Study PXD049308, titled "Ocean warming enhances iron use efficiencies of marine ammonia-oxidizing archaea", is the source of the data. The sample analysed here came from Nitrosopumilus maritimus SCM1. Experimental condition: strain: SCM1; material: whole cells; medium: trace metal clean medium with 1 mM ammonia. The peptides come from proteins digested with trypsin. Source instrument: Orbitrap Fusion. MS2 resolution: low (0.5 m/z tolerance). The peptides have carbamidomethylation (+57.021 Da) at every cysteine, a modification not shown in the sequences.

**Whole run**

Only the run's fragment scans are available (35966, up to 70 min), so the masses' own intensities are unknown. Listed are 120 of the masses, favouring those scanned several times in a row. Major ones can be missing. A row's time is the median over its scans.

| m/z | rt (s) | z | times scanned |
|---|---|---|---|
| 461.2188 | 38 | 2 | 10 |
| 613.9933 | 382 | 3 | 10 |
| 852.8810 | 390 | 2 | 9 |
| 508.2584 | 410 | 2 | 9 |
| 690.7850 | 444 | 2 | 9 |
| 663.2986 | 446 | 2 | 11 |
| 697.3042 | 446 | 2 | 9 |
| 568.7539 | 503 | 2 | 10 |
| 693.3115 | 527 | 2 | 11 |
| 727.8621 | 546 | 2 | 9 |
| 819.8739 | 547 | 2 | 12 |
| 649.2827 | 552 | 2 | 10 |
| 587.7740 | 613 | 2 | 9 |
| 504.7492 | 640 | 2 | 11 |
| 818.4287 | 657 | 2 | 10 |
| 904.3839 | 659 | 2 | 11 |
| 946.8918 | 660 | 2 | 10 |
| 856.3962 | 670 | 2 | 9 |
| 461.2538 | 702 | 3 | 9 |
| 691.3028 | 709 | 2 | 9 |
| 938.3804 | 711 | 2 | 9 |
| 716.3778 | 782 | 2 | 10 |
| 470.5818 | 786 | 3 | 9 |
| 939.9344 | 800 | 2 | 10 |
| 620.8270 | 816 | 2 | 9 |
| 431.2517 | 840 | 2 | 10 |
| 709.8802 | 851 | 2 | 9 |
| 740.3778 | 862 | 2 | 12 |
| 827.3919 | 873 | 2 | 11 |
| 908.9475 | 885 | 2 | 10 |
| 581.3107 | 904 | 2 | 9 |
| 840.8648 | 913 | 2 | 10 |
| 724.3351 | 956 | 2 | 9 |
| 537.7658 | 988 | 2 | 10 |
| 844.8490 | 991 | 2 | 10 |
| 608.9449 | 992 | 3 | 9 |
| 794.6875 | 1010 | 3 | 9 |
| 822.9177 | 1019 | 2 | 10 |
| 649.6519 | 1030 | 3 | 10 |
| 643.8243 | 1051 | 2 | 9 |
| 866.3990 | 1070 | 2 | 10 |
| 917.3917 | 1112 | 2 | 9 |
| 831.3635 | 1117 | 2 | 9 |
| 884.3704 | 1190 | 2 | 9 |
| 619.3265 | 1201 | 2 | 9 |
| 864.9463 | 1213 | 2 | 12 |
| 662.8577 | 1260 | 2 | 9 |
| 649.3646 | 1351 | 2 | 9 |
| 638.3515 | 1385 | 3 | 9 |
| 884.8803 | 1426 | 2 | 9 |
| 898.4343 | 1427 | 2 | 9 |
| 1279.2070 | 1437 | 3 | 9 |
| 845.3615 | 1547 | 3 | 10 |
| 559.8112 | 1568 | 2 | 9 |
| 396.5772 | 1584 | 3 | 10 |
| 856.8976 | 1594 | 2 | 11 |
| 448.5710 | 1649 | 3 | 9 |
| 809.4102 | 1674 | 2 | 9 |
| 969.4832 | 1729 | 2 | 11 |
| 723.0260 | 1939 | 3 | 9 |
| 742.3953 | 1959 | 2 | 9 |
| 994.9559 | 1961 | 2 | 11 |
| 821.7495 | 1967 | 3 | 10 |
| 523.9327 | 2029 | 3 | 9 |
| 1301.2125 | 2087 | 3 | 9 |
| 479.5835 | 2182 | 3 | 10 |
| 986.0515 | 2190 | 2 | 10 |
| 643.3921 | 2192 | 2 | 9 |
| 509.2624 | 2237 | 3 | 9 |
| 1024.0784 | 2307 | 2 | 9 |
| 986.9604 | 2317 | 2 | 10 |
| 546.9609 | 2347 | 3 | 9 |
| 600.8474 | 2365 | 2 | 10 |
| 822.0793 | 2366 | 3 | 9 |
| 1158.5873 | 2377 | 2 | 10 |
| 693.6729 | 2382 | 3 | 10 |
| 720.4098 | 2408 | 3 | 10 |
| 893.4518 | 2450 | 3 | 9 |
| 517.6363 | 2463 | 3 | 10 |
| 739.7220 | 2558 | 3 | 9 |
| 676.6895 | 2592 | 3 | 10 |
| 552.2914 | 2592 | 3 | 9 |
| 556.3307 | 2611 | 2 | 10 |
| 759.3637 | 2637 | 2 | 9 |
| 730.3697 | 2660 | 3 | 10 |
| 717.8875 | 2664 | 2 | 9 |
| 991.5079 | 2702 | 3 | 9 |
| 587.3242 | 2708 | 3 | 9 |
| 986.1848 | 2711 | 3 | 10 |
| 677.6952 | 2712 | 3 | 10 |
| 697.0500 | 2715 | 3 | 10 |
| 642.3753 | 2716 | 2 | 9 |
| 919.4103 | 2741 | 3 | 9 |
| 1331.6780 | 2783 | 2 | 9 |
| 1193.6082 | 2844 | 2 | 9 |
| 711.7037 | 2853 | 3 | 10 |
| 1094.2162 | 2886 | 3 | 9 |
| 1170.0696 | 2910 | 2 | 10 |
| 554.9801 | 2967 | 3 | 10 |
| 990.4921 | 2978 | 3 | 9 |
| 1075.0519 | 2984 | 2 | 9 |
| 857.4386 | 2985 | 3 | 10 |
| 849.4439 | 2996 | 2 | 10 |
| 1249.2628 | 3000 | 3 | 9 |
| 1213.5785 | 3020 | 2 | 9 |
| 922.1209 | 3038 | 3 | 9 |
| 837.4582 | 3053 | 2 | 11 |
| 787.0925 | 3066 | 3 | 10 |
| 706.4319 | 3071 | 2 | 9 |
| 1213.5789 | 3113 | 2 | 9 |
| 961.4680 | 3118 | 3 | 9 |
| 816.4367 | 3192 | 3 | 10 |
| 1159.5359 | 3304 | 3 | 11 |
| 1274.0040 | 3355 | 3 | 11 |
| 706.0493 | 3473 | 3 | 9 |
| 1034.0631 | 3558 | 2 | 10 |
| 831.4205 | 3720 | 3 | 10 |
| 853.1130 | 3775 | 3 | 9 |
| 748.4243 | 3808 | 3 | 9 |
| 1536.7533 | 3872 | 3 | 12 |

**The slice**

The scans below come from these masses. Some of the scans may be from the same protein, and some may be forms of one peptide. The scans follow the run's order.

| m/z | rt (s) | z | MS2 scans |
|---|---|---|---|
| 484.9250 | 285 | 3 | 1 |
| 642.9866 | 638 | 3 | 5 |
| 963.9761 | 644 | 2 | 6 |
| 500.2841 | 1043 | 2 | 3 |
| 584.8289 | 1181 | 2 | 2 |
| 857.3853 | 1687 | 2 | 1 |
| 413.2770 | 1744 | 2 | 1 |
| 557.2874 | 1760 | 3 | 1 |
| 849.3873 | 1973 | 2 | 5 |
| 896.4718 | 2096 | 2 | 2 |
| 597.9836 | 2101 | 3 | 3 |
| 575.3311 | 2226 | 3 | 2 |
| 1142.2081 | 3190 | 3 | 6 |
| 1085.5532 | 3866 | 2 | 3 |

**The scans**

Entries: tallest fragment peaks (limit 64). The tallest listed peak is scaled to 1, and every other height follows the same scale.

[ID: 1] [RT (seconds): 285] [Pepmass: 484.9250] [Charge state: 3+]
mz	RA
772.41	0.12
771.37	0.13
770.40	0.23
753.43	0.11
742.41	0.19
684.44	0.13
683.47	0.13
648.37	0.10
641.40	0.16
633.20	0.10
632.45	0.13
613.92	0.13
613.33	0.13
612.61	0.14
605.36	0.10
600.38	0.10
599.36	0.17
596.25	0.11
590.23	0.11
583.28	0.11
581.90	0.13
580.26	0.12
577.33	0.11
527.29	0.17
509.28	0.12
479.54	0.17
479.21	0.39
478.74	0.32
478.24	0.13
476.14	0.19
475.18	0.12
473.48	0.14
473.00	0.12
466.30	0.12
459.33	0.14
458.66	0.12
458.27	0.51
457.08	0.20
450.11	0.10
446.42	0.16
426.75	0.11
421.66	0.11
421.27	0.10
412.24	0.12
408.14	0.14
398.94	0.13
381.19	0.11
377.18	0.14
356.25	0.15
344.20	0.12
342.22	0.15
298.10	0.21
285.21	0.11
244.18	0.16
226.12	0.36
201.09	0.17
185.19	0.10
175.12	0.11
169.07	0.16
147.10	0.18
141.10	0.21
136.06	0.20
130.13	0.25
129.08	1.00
Assignments: y4 (458.27); prec-H2O^3 (479.21); b6 (770.40); b4 (527.29); b5 (641.40); y6^2 (342.22); b6+i (771.37); y6 (683.47); b4-H2O (509.28); y1 (175.12); b2 (285.21)
Rank 1: QRIENEPKPGER
Posterior probability: 99%
Also possible: none close

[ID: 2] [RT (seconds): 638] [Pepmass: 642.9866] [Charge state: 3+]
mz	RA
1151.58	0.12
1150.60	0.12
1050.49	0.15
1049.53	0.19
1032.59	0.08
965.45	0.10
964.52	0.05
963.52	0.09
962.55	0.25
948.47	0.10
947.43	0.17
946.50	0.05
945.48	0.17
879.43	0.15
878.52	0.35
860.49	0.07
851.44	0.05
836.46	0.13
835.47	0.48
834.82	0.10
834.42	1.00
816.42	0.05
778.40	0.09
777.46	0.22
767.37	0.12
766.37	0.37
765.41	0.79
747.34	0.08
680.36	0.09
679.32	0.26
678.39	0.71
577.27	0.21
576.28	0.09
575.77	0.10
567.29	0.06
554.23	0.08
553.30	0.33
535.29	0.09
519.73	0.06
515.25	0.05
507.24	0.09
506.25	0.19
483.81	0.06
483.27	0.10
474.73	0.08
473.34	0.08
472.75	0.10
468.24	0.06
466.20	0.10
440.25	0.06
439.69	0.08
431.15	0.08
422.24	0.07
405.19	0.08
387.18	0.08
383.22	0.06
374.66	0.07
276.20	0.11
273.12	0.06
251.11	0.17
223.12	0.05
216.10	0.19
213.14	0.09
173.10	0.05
Assignments: y8 (834.42); b7 (765.41); y6 (678.39); b7+i (766.37); b8 (878.52); b5 (553.30); y6+i (679.32); y9 (962.55); y7 (777.46); y5 (577.27); y10 (1049.53); y4 (506.25); y9-NH3 (945.48); b2 (251.11); y10+i (1050.49); b8+i (879.43); b11 (1150.60); y2 (276.20); b9^2 (483.27); b11^2 (575.77); y9-H2O^2 (472.75); b4 (466.20); b9 (965.45); y7+i (778.40); y4+i (507.24); y9+i (963.52); b5-H2O (535.29); b5+i (554.23); b8^2 (439.69); y3 (405.19); b7-H2O (747.34); y3-H2O (387.18); y10-NH3 (1032.59); b8-H2O (860.49); b7^2 (383.22); y8-H2O (816.42); y9-NH3+i (946.50); a2 (223.12)
Rank 1: LHSQSPDISQGVTATEEK
Posterior probability: 99%
Also possible: none close

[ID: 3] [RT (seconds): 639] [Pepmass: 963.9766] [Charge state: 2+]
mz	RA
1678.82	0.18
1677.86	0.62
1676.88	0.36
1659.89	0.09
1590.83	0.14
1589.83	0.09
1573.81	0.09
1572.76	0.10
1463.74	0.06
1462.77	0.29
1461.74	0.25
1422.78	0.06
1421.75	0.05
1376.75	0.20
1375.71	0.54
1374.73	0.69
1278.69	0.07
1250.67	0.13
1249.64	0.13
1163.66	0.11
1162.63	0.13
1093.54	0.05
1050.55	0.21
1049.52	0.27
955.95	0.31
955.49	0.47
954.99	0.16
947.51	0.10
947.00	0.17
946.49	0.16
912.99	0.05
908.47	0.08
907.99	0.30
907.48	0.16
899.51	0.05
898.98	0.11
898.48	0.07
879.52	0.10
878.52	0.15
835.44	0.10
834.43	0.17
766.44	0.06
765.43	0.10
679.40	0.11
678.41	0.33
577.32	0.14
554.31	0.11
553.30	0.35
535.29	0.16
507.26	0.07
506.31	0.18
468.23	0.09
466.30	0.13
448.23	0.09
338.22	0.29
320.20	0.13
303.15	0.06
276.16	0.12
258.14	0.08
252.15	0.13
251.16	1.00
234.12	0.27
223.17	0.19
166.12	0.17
The same neutral mass as scan 2, at another charge and at about the same time. Recurring here: scan 2's b7, b8, y2, y4, y5, y6, y8 and y10.
Assignments: b2 (251.16); y13 (1374.73); y13+i (1375.71); y16 (1676.88); b5 (553.30); y6 (678.41); prec-NH3^2 (955.95); b3 (338.22); y10 (1049.52); b2-NH3 (234.12); y14 (1461.74); y10+i (1050.55); a2 (223.17); y4 (506.31); y8 (834.43); b5-H2O (535.29); prec-H2O^2 (954.99); y17^2 (907.48); b8 (878.52); y5 (577.32); y11 (1162.63); b4 (466.30); b3-H2O (320.20); b12 (1249.64); y2 (276.16); b5+i (554.31); y6+i (679.40); y11+i (1163.66); b7 (765.43); y8+i (835.44); b8+i (879.52); y15-NH3 (1572.76); y16-NH3 (1659.89); b4-H2O (448.23); y15 (1589.83); y15-NH3+i (1573.81); y2-H2O (258.14); y17-H2O^2 (898.48); y4+i (507.26); b7+i (766.44); b14 (1421.75); b10 (1093.54)
Rank 1: LHSQSPDISQGVTATEEK
Posterior probability: 99%
Also possible: none close

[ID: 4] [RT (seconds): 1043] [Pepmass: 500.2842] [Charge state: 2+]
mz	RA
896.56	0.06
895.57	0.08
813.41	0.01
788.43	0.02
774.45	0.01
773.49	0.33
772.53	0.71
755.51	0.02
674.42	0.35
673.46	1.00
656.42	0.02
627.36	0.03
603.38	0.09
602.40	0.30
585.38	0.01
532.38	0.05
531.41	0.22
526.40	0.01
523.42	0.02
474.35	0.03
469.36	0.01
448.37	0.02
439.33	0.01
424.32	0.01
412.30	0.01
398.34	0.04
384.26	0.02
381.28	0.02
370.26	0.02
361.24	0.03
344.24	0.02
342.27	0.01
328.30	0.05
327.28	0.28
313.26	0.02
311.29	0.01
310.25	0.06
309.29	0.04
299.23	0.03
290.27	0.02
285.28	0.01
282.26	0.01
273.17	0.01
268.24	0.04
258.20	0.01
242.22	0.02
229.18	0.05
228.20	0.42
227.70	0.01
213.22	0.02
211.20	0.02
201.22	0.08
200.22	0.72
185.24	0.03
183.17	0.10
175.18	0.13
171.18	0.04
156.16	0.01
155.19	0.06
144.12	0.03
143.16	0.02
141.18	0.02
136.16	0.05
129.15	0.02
Assignments: y7 (673.46); a2 (200.22); y8 (772.53); b2 (228.20); y7+i (674.42); y8+i (773.49); y6 (602.40); b3 (327.28); y5 (531.41); y1 (175.18); y6+i (603.38); b3-NH3 (310.25); y5+i (532.38); b4 (398.34); b3-H2O (309.29); y4 (474.35); y3 (361.24); a3 (299.23); y7-NH3 (656.42); y3-NH3 (344.24); a4 (370.26)
Rank 1: NLVAAGLADR
Posterior probability: 99%
Also possible: none close

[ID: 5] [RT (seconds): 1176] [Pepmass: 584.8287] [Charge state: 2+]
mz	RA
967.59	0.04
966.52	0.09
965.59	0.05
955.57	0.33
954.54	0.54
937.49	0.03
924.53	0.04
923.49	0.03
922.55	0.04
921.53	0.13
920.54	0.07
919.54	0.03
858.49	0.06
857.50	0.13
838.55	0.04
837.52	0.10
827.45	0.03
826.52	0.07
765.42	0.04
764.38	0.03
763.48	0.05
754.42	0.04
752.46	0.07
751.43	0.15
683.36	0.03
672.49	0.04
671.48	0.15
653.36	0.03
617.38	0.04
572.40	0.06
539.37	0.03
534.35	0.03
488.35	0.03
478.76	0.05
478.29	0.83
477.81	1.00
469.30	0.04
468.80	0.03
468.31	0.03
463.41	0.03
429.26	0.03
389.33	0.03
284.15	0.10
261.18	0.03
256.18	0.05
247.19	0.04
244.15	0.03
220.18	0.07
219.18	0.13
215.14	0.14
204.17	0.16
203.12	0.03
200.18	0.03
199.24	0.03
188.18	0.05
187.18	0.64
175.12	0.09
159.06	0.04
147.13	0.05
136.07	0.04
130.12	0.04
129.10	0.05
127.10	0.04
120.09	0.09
Assignments: y8^2 (477.81); a2 (187.18); y8 (954.54); y8+i (955.57); y2 (204.17); y6 (671.48); b2 (215.14); y7 (857.50); a3 (284.15); y5 (572.40); y7+i (858.49); y1 (147.13); b8 (965.59); y1-H2O (129.10); y6+i (672.49); W immonium (159.06); y6-H2O (653.36); y7^2 (429.26); y9^2 (534.35)
Rank 1: TLPWVRPDGK
Posterior probability: 99%
Also possible: none close

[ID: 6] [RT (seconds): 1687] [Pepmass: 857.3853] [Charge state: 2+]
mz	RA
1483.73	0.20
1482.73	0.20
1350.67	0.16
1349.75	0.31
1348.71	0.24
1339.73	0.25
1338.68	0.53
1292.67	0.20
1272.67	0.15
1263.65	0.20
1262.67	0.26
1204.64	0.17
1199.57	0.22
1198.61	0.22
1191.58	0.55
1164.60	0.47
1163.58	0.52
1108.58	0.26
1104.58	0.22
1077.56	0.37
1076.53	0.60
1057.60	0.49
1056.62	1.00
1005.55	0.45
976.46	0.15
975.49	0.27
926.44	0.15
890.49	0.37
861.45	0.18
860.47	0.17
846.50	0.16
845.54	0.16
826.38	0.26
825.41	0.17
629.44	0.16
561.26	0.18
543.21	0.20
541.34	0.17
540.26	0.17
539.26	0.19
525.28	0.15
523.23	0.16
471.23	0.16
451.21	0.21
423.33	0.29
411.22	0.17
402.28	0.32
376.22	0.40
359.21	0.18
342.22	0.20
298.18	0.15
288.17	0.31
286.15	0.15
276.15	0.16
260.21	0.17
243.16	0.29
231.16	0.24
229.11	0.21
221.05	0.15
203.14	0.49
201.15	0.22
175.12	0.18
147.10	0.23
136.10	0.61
Assignments: y9 (1076.53); y10 (1191.58); y11 (1338.68); y8 (1005.55); b3 (376.22); y7 (890.49); y9+i (1077.56); y3 (402.28); y2 (288.17); y11+i (1339.73); a2 (201.15); b2 (229.11); y1 (175.12); b3-NH3 (359.21); y5 (629.44); b4 (523.23)
Rank 1: DLM(ox)FDADTCQVNLR
Posterior probability: 99%
Also possible: none close

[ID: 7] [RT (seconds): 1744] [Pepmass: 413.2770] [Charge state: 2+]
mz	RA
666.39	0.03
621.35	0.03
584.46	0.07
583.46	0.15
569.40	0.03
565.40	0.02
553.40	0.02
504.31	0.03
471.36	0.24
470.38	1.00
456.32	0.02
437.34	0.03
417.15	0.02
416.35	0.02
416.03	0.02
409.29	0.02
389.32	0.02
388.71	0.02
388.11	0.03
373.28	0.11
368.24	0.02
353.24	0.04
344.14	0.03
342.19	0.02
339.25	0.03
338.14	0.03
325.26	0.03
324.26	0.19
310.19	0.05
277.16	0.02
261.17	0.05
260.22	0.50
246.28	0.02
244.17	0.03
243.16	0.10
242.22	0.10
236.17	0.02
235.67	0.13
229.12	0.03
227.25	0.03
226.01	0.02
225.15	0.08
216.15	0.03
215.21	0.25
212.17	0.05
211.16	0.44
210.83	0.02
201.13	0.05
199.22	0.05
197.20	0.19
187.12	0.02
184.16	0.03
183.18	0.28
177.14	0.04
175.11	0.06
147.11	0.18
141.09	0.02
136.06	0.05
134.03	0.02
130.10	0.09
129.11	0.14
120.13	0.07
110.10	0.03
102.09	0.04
Assignments: y4 (470.38); y2 (260.22); a2 (215.21); y4+i (471.36); y1 (147.11); y5 (583.46); y1-H2O (129.11); y4^2 (235.67); y3 (373.28); b2 (243.16); y2-H2O (242.22); b2-H2O (225.15); y5+i (584.46); a1 (102.09); b3-H2O (338.14)
Rank 1: ELIPIIK
Posterior probability: 99%
Also possible: none close

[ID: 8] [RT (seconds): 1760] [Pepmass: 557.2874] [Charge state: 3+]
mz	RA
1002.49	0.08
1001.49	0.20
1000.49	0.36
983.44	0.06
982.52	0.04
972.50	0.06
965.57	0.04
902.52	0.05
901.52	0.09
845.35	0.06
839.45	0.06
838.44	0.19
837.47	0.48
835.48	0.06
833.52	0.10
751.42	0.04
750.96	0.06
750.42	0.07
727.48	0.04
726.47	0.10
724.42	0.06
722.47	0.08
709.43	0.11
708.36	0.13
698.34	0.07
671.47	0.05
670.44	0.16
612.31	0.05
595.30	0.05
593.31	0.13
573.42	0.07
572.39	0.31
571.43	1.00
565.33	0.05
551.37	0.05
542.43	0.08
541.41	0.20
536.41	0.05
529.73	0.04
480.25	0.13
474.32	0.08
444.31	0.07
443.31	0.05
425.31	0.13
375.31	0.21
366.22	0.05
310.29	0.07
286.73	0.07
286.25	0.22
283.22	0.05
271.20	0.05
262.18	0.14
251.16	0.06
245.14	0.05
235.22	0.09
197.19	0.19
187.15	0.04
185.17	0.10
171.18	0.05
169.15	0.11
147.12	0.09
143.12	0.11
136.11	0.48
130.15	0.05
Assignments: y5 (571.43); Y immonium (136.11); b7 (837.47); b8 (1000.49); y5+i (572.39); y5^2 (286.25); y3 (375.31); b9-H2O^2 (541.41); b8+i (1001.49); b7+i (838.44); y6 (670.44); y2 (262.18); b6 (708.36); b5 (593.31); b4 (480.25); y7 (833.52); y1 (147.12); y4 (474.32); b2 (251.16); b8-NH3 (983.44); b3 (366.22); a5 (565.33); y6+i (671.47); y2-NH3 (245.14); y1-NH3 (130.15)
Rank 1: IHDNLDEYVPVIDK
Posterior probability: 99%
Also possible: none close

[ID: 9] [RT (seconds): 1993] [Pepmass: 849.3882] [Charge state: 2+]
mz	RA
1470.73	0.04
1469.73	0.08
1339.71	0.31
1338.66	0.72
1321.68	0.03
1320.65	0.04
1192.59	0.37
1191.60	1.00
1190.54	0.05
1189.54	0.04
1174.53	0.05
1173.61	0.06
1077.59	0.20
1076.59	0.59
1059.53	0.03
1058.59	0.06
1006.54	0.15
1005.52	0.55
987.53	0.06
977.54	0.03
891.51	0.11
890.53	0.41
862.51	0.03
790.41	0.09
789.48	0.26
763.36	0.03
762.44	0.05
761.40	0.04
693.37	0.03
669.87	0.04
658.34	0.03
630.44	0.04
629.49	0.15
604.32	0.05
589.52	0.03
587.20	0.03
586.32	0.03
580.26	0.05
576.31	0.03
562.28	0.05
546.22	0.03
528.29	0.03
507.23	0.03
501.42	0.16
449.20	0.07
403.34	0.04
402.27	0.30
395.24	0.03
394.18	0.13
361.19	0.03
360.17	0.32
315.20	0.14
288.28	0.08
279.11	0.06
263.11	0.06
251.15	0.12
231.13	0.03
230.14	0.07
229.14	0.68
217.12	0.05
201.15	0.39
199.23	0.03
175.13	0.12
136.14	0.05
Compared with scan 6, the neutral mass is about 15.99 Da lighter. The peaks in common include scan 6's y2, y3, y5, y7, y8, y9, y10 and y11. Shifted by that mass: scan 6's b3 to 360.17, b4 to 507.23.
Assignments: y10 (1191.60); y11 (1338.66); b2 (229.14); y9 (1076.59); y8 (1005.52); y7 (890.53); a2 (201.15); y10+i (1192.59); b3 (360.17); y11+i (1339.71); y3 (402.27); y6 (789.48); y9+i (1077.59); y4 (501.42); y5 (629.49); y8+i (1006.54); y1 (175.13); y7+i (891.51); y12 (1469.73); y2 (288.28); y8-H2O (987.53); y9-H2O (1058.59); y10-H2O (1173.61); b5-H2O (604.32); y3+i (403.34); y12+i (1470.73); y11^2 (669.87); y11-H2O (1320.65); y5+i (630.44); b3+i (361.19); b6 (693.37); b4 (507.23)
Rank 1: DLMFDADTCQVNLR
Posterior probability: 99%
Also possible: none close

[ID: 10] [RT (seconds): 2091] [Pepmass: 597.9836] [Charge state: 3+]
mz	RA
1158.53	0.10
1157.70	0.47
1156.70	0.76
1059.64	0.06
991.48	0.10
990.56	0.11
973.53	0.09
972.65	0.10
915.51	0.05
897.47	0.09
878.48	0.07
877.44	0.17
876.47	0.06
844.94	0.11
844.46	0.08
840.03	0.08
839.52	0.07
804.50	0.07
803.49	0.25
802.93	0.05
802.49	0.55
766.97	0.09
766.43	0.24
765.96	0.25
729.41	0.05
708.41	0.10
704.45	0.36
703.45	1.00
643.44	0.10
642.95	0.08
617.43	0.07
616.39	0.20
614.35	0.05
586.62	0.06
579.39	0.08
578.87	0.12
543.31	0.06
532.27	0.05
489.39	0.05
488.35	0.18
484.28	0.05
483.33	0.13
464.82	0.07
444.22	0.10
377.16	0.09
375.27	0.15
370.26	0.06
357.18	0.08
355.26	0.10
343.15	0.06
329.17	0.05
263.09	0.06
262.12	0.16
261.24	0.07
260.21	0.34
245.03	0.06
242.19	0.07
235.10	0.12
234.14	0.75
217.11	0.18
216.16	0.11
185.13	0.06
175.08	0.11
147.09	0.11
Assignments: y6 (703.45); y11 (1156.70); a2 (234.14); y7 (802.49); y11+i (1157.70); y6+i (704.45); y2 (260.21); y14^2 (765.96); y5 (616.39); y4 (488.35); b8 (877.44); b2 (262.12); y3 (375.27); y11^2 (578.87); b9 (990.56); y1 (147.09); y13^2 (708.41); y9 (972.65); b3 (377.16); y3-H2O (357.18); y12^2 (642.95); y15^2 (839.52); b8+i (878.48); y2-H2O (242.19); y5+i (617.43); y10 (1059.64); y8 (915.51); y4+i (489.39)
Rank 1: NFDMKPSGIVSQLDLK
Posterior probability: 99%
Also possible: none close

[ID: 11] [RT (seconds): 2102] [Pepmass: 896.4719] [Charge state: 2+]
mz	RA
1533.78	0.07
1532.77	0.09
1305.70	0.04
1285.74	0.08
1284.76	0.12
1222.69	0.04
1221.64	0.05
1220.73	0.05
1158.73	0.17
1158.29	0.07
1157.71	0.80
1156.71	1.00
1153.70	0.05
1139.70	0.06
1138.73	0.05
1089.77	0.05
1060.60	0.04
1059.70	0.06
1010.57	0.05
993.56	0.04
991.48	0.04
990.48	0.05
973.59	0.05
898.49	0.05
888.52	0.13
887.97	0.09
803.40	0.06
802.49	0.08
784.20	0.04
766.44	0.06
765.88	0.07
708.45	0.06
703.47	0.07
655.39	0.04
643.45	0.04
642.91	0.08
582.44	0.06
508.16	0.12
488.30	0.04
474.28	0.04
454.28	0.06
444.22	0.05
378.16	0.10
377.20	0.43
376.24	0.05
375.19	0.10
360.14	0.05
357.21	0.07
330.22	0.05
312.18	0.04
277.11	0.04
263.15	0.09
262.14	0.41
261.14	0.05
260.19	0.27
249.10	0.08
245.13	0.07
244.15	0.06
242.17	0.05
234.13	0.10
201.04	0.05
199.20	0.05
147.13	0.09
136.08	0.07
The same neutral mass as scan 10, at another charge and at about the same time. The peaks in common include that scan's y4, y6, y7, y10, y11, y12^2, y13^2 and y14^2.
Assignments: y11 (1156.71); y11+i (1157.71); b3 (377.20); b2 (262.14); y2 (260.19); b4 (508.16); y12 (1284.76); a2 (234.13); y3 (375.19); b3+i (378.16); b14 (1532.77); y1 (147.13); y12+i (1285.74); y12^2 (642.91); y7 (802.49); y14^2 (765.88); y6 (703.47); b14+i (1533.78); y3-H2O (357.21); b2-NH3 (245.13); y11-NH3 (1139.70); b2-H2O (244.15); y10 (1059.70); y13^2 (708.45); y2-H2O (242.17); y8-NH3 (898.49); b9 (990.48); b3-NH3 (360.14); y11-H2O (1138.73); b9-NH3 (973.59); y4 (488.30); y10+i (1060.60)
Rank 1: NFDMKPSGIVSQLDLK
Posterior probability: 99%
Also possible: none close

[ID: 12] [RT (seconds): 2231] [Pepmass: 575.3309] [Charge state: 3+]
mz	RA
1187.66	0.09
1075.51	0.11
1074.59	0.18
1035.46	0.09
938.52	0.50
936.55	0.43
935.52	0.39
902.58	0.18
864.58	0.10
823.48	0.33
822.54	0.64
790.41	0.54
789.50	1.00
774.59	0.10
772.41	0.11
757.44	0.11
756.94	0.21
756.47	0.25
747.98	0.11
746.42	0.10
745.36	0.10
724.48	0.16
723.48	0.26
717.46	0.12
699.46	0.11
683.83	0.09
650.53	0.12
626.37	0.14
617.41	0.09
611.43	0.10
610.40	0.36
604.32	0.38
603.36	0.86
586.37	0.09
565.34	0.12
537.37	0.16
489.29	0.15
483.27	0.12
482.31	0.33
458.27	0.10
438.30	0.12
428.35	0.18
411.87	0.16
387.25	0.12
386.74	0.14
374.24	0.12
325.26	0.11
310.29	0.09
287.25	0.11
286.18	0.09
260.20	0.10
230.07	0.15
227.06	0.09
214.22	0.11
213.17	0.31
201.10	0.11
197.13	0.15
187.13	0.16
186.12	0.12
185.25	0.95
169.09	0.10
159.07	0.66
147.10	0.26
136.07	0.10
Assignments: y6 or b14^2 (789.50); a2 (185.25); y5 (603.36); W immonium (159.07); b8 (822.54); b9 (935.52); y5+i (604.32); b8+i (823.48); b2 (213.17); y1 (147.10); y13^2 (756.47); y7 (902.58); y9 (1074.59); b5 (537.37); b8^2 (411.87); y4 (489.29); y3 (374.24); b6 (650.53); b4 (438.30); y9+i (1075.51); y6-NH3 (772.41); y2 (260.20); y10 (1187.66)
Rank 1: VIKPVLGDLWNDNIK
Posterior probability: 99%
Also possible: none close

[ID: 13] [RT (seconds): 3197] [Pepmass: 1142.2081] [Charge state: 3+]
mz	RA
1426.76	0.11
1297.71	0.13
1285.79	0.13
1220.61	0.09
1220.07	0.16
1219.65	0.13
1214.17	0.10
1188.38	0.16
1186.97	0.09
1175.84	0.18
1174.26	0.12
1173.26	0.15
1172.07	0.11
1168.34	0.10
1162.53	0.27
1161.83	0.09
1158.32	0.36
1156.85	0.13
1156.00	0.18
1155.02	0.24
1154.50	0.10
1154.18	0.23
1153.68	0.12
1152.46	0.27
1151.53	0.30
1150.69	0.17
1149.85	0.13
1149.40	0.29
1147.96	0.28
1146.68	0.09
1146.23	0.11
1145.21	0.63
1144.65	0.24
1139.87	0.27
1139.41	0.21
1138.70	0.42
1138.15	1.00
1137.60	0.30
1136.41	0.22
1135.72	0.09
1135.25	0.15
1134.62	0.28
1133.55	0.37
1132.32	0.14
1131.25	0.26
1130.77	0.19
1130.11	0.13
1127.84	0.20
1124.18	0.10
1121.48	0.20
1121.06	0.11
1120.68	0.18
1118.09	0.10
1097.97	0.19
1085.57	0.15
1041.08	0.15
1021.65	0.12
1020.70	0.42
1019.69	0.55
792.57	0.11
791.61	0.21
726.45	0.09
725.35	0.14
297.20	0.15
Assignments: b21^2 (1138.15); y9 (1019.69); y9+i (1020.70); prec-H2O^3 (1136.41); y7 (791.61); y10 (1150.69); y21^2 (1220.07); b3-H2O (297.20); b8-H2O (725.35); y11 (1297.71); y12 (1426.76); y7+i (792.57)
Rank 1: EQGAGDQGLMFGYATNETQEFMPMPILLAHK
Posterior probability: 60%
Also possible: none close

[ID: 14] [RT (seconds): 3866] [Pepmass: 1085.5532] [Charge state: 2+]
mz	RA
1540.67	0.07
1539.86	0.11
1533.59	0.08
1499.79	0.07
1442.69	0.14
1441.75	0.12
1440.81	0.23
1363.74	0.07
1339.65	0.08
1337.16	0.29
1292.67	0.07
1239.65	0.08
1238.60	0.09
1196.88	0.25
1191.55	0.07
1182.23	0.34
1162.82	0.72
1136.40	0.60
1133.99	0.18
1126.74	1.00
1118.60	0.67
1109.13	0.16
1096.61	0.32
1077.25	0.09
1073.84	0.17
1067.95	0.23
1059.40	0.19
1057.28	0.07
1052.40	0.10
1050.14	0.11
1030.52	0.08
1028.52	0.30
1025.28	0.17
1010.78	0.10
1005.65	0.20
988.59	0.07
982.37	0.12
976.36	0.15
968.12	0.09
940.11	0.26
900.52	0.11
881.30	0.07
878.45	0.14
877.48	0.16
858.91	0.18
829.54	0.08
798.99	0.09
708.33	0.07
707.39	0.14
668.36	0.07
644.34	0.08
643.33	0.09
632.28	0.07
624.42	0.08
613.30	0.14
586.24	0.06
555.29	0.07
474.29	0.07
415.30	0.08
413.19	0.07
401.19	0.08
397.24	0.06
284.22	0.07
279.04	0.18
Assignments: y14 (1440.81); y9 (877.48); y10 (976.36); y7 (707.39); b6-H2O (613.30); y14+i (1441.75); y15 (1539.86); y12 (1238.60); y13 (1339.65); y12+i (1239.65); b10-NH3 (1030.52); y7+i (708.33); y15+i (1540.67)
Rank 1: VAVETMVTTDFVAVSGEVTSK
Posterior probability: 90%
Also possible: none close

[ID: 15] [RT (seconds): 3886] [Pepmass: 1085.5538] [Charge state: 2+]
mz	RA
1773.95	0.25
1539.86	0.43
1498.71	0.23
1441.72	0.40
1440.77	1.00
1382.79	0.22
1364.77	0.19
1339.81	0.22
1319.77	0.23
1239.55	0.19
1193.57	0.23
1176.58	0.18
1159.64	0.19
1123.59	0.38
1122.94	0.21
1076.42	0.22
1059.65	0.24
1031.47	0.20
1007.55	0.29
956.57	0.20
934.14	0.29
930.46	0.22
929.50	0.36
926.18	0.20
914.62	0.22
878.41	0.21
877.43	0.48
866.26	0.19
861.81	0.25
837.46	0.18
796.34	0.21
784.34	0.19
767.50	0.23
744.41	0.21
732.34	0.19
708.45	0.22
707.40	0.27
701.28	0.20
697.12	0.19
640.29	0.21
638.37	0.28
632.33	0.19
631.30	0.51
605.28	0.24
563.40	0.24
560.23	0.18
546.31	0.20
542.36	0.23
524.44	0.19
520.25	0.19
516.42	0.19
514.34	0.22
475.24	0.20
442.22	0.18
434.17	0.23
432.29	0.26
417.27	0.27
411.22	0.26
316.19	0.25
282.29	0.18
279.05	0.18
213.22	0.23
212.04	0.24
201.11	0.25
The same precursor as scan 14 and at about the same time. Recurring here: that scan's y7, y9, y13, y14 and y15.
Assignments: y14 (1440.77); b6 (631.30); y9 (877.43); y15 (1539.86); y14+i (1441.72); y11 (1123.59); y4-NH3 (417.27); y7 (707.40); y5 (563.40); y4 (434.17); y13 (1339.81); prec-H2O^2 (1076.42); b9-H2O (914.62); y9+i (878.41); y5-NH3 (546.31); b6+i (632.33); b13 (1364.77); b11-H2O (1176.58)
Rank 1: VAVETMVTTDFVAVSGEVTSK
Posterior probability: 90%
Also possible: none close

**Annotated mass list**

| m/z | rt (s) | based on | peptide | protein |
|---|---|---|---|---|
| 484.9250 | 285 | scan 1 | QRIENEPKPGER | Uncharacterized protein (A9A3U4) |
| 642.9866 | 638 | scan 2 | LHSQSPDISQGVTATEEK | Methionine adenosyltransferase (A9A124) |
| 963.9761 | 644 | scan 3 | LHSQSPDISQGVTATEEK | Methionine adenosyltransferase (A9A124) |
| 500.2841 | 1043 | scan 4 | NLVAAGLADR | Methionine adenosyltransferase (A9A124) |
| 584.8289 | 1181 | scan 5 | TLPWVRPDGK | Methionine adenosyltransferase (A9A124) |
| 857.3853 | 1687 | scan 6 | DLM(ox)FDADTCQVNLR | Methionine adenosyltransferase (A9A124) |
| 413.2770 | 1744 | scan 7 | ELIPIIK | Uncharacterized protein (A9A3U4) |
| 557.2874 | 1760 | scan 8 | IHDNLDEYVPVIDK | Uncharacterized protein (A9A3U4) |
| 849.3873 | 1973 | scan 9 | DLMFDADTCQVNLR | Methionine adenosyltransferase (A9A124) |
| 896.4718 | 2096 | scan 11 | NFDMKPSGIVSQLDLK | Methionine adenosyltransferase (A9A124) |
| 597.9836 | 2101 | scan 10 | NFDMKPSGIVSQLDLK | Methionine adenosyltransferase (A9A124) |
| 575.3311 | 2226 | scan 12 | VIKPVLGDLWNDNIK | Methionine adenosyltransferase (A9A124) |
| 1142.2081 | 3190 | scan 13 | EQGAGDQGLMFGYATNETQEFMPMPILLAHK (uncertain) | Methionine adenosyltransferase (A9A124), if the peptide is right |
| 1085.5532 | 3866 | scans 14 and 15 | VAVETMVTTDFVAVSGEVTSK | Methionine adenosyltransferase (A9A124) |

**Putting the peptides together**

- Scans 1, 7 and 8: 3 peptides of Uncharacterized protein (Nmar_1460, A9A3U4). These scans cover residues 40-51, 104-110 and 286-299 of its 332 residues.
- Scans 2, 3, 4, 5, 6, 9, 10, 11, 12, 14 and 15: 7 peptides of Methionine adenosyltransferase (Nmar_0085, A9A124). These scans cover residues 41-61, 86-117, 161-170, 211-225, 288-297 and 336-351 of its 388 residues. Scan 13 may belong here too.